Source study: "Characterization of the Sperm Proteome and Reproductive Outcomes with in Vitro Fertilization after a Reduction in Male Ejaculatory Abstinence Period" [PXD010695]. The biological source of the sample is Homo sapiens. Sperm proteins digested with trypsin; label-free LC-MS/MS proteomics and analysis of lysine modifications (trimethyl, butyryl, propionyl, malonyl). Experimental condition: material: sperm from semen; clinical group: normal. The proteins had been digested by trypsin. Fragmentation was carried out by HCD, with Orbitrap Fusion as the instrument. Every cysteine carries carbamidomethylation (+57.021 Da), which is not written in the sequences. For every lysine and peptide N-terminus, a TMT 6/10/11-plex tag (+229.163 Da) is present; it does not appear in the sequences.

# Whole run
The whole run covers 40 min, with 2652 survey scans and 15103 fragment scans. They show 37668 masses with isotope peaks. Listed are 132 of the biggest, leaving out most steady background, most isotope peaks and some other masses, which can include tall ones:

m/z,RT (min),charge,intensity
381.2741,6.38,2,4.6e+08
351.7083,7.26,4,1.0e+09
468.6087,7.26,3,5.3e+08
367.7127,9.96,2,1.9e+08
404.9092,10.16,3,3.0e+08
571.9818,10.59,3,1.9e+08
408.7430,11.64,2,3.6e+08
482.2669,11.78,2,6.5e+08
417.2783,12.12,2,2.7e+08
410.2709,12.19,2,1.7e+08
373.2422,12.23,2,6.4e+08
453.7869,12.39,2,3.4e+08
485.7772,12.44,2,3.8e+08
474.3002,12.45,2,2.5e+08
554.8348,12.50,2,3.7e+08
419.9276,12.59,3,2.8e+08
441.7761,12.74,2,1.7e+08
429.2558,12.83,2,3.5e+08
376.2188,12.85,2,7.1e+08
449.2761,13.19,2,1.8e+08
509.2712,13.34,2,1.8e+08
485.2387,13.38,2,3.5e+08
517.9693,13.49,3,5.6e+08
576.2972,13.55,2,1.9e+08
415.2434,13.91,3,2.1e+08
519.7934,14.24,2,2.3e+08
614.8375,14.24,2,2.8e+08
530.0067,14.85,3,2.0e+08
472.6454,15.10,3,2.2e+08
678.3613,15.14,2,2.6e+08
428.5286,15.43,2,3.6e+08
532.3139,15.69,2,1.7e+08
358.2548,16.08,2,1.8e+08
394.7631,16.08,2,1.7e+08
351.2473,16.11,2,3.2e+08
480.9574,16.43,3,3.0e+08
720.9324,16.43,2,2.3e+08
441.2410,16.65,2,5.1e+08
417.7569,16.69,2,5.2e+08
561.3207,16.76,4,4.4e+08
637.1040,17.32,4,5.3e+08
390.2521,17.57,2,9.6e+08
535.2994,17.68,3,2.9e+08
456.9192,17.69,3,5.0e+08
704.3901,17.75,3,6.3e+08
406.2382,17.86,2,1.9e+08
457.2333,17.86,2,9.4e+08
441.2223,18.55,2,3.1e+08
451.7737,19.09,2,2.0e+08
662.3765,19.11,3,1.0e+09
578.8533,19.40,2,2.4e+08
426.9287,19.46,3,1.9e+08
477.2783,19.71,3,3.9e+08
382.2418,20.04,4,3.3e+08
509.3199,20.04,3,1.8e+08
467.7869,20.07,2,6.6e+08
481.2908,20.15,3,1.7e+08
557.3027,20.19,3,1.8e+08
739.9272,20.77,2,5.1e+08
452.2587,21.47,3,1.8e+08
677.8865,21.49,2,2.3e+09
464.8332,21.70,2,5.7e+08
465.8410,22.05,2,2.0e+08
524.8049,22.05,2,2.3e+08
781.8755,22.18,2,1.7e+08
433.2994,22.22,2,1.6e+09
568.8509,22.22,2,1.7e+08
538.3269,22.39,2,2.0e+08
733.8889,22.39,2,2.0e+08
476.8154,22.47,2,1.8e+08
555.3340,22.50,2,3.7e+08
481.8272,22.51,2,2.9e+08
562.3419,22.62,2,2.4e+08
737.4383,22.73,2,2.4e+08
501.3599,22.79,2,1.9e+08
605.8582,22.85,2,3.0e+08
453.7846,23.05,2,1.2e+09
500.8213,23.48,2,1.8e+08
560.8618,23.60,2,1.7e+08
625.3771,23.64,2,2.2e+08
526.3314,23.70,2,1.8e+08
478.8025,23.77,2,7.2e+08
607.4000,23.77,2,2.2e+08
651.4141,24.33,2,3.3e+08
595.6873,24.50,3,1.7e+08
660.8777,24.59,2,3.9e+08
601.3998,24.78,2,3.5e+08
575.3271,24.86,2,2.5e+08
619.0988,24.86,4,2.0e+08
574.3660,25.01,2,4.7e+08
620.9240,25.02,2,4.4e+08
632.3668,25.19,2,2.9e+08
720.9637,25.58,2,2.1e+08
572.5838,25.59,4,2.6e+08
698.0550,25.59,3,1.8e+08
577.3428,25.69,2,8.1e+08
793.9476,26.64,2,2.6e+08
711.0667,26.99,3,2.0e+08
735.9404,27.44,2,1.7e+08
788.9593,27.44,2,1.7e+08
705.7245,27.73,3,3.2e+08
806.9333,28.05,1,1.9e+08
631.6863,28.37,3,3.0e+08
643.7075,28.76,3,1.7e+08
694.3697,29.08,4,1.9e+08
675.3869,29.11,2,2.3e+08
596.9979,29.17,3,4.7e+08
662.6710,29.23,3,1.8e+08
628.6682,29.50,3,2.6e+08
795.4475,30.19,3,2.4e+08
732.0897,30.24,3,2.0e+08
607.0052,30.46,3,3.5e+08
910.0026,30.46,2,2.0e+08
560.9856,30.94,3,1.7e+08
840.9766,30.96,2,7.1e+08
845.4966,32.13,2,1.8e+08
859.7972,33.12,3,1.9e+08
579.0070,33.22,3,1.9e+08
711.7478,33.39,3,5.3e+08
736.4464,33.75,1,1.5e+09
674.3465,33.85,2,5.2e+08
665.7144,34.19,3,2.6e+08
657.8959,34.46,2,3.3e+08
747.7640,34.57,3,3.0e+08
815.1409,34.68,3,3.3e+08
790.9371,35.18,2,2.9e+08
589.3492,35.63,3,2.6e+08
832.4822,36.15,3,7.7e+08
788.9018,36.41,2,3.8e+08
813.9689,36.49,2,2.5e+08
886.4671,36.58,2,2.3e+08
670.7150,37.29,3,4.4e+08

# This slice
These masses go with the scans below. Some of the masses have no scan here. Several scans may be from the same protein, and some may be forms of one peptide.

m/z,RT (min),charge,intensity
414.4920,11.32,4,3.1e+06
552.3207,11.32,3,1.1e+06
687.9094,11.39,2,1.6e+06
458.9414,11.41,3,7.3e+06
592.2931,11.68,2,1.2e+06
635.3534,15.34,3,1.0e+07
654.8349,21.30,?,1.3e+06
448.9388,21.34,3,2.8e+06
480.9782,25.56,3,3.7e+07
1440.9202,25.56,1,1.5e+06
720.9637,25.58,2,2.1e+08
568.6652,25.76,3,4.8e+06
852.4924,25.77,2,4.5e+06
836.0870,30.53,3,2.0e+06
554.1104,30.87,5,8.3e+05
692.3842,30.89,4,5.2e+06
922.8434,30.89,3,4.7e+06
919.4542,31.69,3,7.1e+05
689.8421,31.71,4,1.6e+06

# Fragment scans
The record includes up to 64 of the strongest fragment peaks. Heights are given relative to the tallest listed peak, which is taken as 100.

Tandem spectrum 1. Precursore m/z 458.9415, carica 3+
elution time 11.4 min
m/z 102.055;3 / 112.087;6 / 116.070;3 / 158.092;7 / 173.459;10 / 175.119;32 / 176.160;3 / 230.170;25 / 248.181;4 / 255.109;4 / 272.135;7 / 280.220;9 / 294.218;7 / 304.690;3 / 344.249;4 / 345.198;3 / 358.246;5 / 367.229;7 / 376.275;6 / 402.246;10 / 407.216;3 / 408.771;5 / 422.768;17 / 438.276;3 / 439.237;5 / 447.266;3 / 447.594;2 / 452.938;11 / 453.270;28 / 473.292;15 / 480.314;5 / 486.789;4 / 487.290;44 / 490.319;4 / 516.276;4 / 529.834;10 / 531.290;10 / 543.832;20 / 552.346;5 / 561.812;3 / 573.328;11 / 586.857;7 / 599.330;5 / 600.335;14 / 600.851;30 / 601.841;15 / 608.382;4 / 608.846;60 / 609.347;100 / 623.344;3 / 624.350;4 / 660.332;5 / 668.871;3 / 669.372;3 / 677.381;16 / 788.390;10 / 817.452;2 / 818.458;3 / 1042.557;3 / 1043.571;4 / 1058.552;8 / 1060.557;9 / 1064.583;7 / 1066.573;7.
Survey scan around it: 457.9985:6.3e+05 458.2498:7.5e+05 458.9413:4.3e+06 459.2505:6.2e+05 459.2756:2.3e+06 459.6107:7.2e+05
Possible peptides: {"KQEELNR": "99%"}
Fragment assignments:
102.055,immonium E
112.087,immonium R-17
158.092,y1-17
175.119,y1
230.170,intact tag
272.135,y2-17
294.218,b1^2
358.246,b2^2
402.246,y3
422.768,b3^2
452.938,precursor-18^3
453.270,precursor-17^3
487.290,b4^2
531.290,y4
543.832,b5^2
600.851,b6^2
660.332,y5
788.390,y6

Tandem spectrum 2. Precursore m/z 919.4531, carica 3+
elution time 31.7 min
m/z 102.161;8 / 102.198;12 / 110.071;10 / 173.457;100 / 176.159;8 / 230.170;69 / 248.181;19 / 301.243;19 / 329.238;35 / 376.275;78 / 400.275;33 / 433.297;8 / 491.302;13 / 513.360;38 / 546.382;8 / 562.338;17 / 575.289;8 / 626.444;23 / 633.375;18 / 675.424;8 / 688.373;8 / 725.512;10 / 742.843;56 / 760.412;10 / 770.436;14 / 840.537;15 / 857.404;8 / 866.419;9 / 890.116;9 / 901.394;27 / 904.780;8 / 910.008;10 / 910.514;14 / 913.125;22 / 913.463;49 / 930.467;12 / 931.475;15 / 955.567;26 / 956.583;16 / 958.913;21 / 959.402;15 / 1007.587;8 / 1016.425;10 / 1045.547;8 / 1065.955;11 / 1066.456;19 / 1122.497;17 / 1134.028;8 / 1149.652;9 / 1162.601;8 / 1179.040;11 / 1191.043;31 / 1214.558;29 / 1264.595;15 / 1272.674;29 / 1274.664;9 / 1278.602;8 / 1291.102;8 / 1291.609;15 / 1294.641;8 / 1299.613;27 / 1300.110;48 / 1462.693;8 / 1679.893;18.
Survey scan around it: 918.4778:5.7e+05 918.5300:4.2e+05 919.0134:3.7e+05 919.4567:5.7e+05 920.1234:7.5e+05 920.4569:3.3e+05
Possible peptides: {"VAILVDDMADTCGTICHAADK with a sodium ion in place of a proton (+21.982 Da); the site is not settled": "90%"}
Fragment assignments:
110.071,immonium H
230.170,intact tag
301.243,a1
329.238,b1
376.275,y1
400.275,b2
491.302,y2
513.360,b3
562.338,y3
626.444,b4
633.375,y4
725.512,b5
770.436,y5
840.537,b6
901.394,y14^2
930.467,y6
955.567,b7
958.913,y15^2
1016.425,y16^2
1065.955,y17^2
1066.456,y17^2 13C
1122.497,y18^2
1179.040,y19^2
1191.043,b20^2
1214.558,y20^2
1294.641,b10
1462.693,y11

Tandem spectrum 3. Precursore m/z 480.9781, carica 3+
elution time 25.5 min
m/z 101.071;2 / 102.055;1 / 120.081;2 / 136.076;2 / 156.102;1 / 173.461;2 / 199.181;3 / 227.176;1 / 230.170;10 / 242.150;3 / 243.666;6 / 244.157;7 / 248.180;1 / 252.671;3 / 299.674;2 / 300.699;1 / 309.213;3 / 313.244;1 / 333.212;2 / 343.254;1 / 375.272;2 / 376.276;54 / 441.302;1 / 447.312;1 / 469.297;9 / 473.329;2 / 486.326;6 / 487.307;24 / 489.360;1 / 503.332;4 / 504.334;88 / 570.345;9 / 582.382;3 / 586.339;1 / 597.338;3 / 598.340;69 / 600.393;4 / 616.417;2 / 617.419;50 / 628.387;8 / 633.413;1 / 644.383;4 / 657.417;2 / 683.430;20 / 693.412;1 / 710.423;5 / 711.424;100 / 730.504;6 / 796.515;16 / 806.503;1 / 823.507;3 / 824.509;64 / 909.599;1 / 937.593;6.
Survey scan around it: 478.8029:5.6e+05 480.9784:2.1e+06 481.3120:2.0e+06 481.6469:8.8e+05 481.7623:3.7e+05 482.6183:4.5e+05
Possible peptides: {"LVGEPVLGAK": "99%"}
Fragment assignments:
102.055,immonium E
230.170,intact tag
242.150,LGA internal
244.157,y3-17^2
252.671,y3^2
300.699,y4-17^2
309.213,y4^2
343.254,b1
376.276,y1
447.312,y2
486.326,y3-18
487.307,y3-17
504.334,y3
600.393,y4-17
617.419,y4
628.387,b4
796.515,y6-17
806.503,b6-18
824.509,b6
909.599,a7
937.593,b7

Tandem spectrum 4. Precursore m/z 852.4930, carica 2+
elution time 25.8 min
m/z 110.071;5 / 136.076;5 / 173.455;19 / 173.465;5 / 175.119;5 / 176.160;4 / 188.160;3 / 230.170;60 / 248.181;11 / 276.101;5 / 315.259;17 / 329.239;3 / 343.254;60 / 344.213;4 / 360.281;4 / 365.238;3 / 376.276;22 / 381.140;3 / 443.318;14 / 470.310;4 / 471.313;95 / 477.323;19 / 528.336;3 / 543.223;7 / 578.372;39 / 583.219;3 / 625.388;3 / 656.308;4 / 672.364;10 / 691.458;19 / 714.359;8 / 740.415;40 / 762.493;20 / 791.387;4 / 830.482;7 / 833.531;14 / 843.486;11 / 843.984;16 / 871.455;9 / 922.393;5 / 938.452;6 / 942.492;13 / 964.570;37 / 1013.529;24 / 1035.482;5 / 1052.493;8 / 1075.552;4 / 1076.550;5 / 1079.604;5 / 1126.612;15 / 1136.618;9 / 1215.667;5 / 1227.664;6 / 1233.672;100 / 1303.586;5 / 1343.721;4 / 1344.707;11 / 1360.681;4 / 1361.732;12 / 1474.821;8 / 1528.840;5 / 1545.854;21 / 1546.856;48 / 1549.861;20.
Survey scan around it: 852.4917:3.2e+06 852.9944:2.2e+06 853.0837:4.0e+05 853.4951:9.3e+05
Possible peptides: {"LQPGDMAAITTK": "99%"}
Fragment assignments:
230.170,intact tag
315.259,a1
343.254,b1
376.276,y1
443.318,a2
471.313,b2
477.323,y2
543.223,PGDMAA internal
578.372,y3
625.388,b4
672.364,y11-18^2
691.458,y4
740.415,b5
762.493,y5
833.531,y6
843.486,precursor-18^2
843.984,precursor-17^2
871.455,b6
942.492,b7
964.570,y7
1013.529,b8
1079.604,y8
1126.612,b9
1136.618,y9
1215.667,y10-18
1227.664,b10
1233.672,y10
1343.721,y11-18
1344.707,y11-17
1361.732,y11

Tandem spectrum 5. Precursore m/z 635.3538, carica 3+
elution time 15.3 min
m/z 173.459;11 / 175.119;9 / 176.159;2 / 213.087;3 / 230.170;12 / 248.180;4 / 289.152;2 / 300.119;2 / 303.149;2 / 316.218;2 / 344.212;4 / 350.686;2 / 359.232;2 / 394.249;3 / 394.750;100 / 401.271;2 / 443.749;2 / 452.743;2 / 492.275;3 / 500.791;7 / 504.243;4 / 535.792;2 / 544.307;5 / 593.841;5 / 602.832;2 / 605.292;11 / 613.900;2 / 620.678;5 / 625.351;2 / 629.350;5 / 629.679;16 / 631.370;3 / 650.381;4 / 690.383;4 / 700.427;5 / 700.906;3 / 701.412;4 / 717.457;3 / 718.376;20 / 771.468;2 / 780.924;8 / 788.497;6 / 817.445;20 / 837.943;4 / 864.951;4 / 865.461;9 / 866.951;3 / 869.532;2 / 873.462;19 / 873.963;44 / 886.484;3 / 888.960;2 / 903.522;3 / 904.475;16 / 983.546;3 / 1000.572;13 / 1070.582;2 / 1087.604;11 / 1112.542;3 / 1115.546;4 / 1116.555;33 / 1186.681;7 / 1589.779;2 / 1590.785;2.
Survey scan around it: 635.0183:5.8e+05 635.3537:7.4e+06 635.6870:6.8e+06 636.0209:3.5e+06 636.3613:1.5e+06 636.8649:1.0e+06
Possible peptides: {"NCTIVSPDAGGAKR": "99%"}
Fragment assignments:
175.119,y1
213.087,PD internal
230.170,intact tag
300.119,SPD internal
316.218,a1
344.212,b1
359.232,y5^2
394.750,y6^2
443.749,y7-17^2
492.275,y8-17^2
500.791,y8^2
504.243,b2
535.792,y9-17^2
544.307,y9^2
593.841,y10^2
605.292,b3
629.350,precursor-18^3
629.679,precursor-17^3
650.381,y11^2
690.383,a4
700.427,y5-17
700.906,y12^2
701.412,y12^2 13C
717.457,y5
718.376,b4
771.468,y6-17
780.924,y13^2
788.497,y6
817.445,b5
865.461,b13^2
903.522,y7
904.475,b6
983.546,y8-17
1000.572,y8
1070.582,y9-17
1087.604,y9
1116.555,b8
1186.681,y10

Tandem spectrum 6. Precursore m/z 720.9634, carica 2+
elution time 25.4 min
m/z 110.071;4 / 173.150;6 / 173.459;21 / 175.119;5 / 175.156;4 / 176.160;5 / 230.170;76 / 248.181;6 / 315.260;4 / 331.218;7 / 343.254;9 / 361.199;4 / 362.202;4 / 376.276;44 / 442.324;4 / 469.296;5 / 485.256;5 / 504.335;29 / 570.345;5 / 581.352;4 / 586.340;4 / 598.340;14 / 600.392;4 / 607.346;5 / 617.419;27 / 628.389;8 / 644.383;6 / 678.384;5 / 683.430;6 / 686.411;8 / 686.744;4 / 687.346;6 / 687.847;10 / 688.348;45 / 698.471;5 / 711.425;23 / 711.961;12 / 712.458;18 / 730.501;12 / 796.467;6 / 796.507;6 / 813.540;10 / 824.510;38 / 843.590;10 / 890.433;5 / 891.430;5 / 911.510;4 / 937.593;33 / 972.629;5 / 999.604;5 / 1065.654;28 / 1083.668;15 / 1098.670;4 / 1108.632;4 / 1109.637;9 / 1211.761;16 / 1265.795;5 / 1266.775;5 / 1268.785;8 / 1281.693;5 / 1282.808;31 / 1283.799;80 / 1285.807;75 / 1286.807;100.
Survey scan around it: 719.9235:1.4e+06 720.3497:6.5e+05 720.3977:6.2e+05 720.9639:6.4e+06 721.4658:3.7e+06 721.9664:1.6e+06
Same neutral mass as scan 3, at another charge and at about the same time. Shared peaks include that scan's b1, b4, b6, b7, y1, y3 and y4.
Possible peptides: {"LVGEPVLGAK": "99%"}
Fragment assignments:
230.170,intact tag
315.260,a1
343.254,b1
376.276,y1
442.324,b2
504.335,y3
600.392,y4-17
617.419,y4
628.389,b4
711.961,precursor-18^2
712.458,precursor-17^2
796.507,y6-17
813.540,y6
824.510,b6
937.593,b7
999.604,y8
1065.654,b9
1098.670,y9

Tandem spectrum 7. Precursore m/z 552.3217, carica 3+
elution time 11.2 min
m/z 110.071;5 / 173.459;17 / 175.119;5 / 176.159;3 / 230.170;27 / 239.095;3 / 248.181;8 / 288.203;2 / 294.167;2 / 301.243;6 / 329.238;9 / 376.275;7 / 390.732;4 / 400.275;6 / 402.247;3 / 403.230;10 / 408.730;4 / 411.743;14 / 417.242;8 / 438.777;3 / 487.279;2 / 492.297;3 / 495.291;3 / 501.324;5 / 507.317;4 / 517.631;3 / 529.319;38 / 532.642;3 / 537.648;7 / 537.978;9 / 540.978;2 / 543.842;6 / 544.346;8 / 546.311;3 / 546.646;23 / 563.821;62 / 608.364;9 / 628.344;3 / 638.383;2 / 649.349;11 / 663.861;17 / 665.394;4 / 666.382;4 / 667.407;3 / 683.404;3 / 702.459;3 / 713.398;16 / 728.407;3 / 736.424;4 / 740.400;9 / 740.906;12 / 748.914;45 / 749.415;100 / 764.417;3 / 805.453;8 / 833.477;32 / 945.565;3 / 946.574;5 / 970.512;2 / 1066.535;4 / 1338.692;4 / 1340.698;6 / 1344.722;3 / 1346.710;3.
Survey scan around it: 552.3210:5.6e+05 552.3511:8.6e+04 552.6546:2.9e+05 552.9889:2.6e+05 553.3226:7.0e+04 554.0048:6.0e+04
Possible peptides: {"VAEHRPQTMK": "99%"}
Fragment assignments:
110.071,immonium H
230.170,intact tag
294.167,HR internal
301.243,a1
329.238,b1
376.275,y1
400.275,b2
403.230,b5-17^2
408.730,y5-17^2
411.743,b5^2
417.242,y5^2
495.291,y6^2
501.324,a3
507.317,y2
529.319,b3
546.646,precursor-17^3
563.821,y7^2
608.364,y3
628.344,y8^2
638.383,a4
663.861,y9^2
666.382,b4
736.424,y4
805.453,b5-17
833.477,y5

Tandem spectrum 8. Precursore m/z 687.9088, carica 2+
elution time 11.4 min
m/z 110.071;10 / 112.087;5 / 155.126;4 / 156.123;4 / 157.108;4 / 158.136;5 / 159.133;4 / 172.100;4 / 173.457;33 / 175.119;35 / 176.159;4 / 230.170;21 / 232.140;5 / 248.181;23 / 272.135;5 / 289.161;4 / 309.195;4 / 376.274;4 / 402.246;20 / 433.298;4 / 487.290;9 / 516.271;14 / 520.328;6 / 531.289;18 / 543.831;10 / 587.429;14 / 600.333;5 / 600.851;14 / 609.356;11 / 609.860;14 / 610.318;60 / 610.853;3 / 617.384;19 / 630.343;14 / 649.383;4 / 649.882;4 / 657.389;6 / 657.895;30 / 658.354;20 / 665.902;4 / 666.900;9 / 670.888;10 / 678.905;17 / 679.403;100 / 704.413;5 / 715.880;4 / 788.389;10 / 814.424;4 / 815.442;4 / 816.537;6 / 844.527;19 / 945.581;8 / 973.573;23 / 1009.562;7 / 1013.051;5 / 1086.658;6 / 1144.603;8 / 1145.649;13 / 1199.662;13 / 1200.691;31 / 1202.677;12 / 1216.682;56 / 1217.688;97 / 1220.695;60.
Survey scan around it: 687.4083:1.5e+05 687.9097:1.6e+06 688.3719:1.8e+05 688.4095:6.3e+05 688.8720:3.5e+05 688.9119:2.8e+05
Same neutral mass as scan 1, at another charge and at about the same time. The peaks in common include scan 1's b4^2, b5^2, b6^2, y1, y3, y4 and y6.
Possible peptides: {"KQEELNR": "98%"}
Fragment assignments:
112.087,immonium R-17
157.108,y1-18
175.119,y1
230.170,intact tag
272.135,y2-17
289.161,y2
402.246,y3
487.290,b4^2
531.289,y4
543.831,b5^2
587.429,b1
600.851,b6^2
678.905,precursor-18^2
679.403,precursor-17^2
788.389,y6
816.537,a3
844.527,b3
945.581,a4
973.573,b4
1086.658,b5
1200.691,b6
Apparently also in the isolation window: GTQNPSQDQGNSPSGK/3 at m/z 687.35, with y1 376.274, y2 433.298, y3 520.328, y4 617.384, b4 630.343, y5 704.413, b6 814.424

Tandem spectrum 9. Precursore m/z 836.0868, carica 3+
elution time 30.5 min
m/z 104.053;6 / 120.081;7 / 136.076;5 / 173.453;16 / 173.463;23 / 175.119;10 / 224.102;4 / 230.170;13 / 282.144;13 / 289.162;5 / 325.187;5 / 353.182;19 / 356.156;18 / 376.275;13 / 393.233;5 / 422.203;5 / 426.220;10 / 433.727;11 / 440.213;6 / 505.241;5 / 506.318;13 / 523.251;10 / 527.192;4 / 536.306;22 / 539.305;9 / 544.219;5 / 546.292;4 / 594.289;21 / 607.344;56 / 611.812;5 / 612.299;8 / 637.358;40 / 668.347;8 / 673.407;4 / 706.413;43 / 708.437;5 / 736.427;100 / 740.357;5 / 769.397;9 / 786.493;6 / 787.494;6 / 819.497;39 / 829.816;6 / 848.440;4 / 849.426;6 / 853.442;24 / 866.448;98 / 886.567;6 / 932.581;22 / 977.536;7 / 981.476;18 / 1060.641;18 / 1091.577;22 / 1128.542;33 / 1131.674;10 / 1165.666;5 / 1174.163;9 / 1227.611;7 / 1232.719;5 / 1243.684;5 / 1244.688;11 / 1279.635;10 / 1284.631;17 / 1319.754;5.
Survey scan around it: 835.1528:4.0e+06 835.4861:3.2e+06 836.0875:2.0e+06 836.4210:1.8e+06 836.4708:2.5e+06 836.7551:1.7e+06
Possible peptides: {"YIMVPSGNMGVFDPTEIHNR": "99%"}
Fragment assignments:
104.053,immonium M
120.081,immonium F
136.076,immonium Y
175.119,y1
230.170,intact tag
289.162,y2
356.156,PSGN internal
393.233,b1
426.220,y3
433.727,y7^2
506.318,b2
539.305,y4
544.219,PSGNMG internal
637.358,b3
668.347,y5
736.427,b4
769.397,y6
848.440,y7-18
849.426,y7-17
866.448,y7
977.536,b7
981.476,y8
1091.577,b8
1128.542,y9
1227.611,y10
1279.635,b10
1284.631,y11

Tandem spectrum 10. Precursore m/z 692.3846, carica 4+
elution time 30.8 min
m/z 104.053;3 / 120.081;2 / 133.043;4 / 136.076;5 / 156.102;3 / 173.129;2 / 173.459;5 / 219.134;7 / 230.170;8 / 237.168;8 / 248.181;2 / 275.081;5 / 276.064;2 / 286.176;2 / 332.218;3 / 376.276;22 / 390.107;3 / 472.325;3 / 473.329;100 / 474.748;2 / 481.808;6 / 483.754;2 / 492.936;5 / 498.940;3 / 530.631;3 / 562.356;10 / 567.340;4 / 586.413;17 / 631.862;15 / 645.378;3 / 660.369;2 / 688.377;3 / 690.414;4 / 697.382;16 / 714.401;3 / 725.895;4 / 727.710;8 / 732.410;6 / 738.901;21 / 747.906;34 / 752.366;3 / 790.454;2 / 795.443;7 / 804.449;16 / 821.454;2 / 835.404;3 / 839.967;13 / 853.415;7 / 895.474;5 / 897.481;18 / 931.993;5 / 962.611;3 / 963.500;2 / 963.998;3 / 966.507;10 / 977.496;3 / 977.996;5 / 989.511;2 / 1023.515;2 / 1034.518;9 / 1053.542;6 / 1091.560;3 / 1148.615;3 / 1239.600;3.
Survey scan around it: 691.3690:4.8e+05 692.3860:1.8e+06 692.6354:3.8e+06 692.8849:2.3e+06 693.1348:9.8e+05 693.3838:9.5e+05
Possible peptides: {"KFLDGNEMTLADCNLLPK": "99%"}
Fragment assignments:
104.053,immonium M
120.081,immonium F
133.043,immonium C(cam)
230.170,intact tag
237.168,y2^2
275.081,CN internal
276.064,DC internal
286.176,TLA internal
376.276,y1
390.107,DCN internal
473.329,y2
481.808,b4^2
567.340,b6^2
586.413,y3
631.862,b7^2
688.377,b8-18^2
697.382,b8^2
738.901,b9-18^2
747.906,b9^2
795.443,b10-18^2
804.449,b10^2
839.967,b11^2
897.481,b12^2
962.611,b4
977.496,b13^2
977.996,b13^2 13C
1034.518,b14^2

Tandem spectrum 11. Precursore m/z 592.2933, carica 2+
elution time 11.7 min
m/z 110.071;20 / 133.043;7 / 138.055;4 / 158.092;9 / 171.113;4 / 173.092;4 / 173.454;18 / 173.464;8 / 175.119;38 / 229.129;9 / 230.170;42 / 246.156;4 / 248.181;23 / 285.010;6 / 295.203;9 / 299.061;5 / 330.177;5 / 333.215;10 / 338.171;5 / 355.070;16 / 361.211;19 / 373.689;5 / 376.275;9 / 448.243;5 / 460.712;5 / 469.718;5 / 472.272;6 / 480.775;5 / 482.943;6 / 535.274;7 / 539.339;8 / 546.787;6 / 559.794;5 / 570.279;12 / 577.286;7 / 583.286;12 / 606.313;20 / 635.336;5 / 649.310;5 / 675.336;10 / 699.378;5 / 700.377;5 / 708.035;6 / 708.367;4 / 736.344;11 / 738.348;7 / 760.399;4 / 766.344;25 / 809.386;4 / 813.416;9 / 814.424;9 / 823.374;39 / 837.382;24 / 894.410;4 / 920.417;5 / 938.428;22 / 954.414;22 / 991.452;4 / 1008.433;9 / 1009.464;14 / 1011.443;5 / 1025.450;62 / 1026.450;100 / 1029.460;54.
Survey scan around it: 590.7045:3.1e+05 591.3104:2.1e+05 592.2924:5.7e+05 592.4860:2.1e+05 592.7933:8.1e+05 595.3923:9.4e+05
Possible peptides: {"MSSACATAR": "99%"}
Fragment assignments:
133.043,immonium C(cam)
158.092,y1-17
175.119,y1
229.129,y2-17
230.170,intact tag
246.156,y2
330.177,y3-17
333.215,a1
361.211,b1
448.243,b2
535.274,b3
583.286,precursor-18^2
606.313,b4
649.310,y6
736.344,y7
738.348,a5
766.344,b5
809.386,a6
823.374,y8
837.382,b6
920.417,b7-18
938.428,b7
991.452,b8-18
1009.464,b8

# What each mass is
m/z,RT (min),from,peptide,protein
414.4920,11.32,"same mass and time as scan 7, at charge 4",VAEHRPQTMK,ANO1
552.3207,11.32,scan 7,VAEHRPQTMK,ANO1
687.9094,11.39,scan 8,KQEELNR,SCAMP3
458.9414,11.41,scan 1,KQEELNR,SCAMP3
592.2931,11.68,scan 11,MSSACATAR,ANO1
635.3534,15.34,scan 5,NCTIVSPDAGGAKR,PRPS1
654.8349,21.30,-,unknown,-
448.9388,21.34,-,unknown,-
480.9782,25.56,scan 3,LVGEPVLGAK,SKIC2
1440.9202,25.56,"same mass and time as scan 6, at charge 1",LVGEPVLGAK,SKIC2
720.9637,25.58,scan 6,LVGEPVLGAK,SKIC2
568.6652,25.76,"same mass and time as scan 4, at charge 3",LQPGDMAAITTK,SKIC2
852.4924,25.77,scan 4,LQPGDMAAITTK,SKIC2
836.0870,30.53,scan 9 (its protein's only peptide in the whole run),YIMVPSGNMGVFDPTEIHNR,CNIH4 (rests on one peptide)
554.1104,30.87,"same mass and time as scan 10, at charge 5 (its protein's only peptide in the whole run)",KFLDGNEMTLADCNLLPK,CLIC4 (rests on one peptide)
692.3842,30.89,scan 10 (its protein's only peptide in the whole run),KFLDGNEMTLADCNLLPK,CLIC4 (rests on one peptide)
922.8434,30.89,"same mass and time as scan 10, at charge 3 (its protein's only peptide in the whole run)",KFLDGNEMTLADCNLLPK,CLIC4 (rests on one peptide)
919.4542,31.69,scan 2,VAILVDDMADTCGTICHAADK with a sodium ion in place of a proton (+21.982 Da) (unlocalised),PRPS1 (or a close relative)
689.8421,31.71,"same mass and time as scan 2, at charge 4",VAILVDDMADTCGTICHAADK + a sodium ion in place of a proton (+21.982 Da) (site open),PRPS1 (or a close relative)

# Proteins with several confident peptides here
- Scans 2 and 5: 2 peptides of Ribose-phosphate pyrophosphokinase 1 (PRPS1, P60891). These scans cover residues 164-177 and 215-235 of its 318 residues. 1 of the peptides could also come from a close relative.
- Scans 3, 4 and 6: 2 peptides of Superkiller complex protein 2 (SKIC2, Q15477). These scans cover residues 920-931 and 1216-1225 of its 1246 residues.
- Scans 7 and 11: 2 peptides of Anoctamin-1 (ANO1, Q5XXA6). These scans cover residues 209-218 and 391-399 of its 986 residues.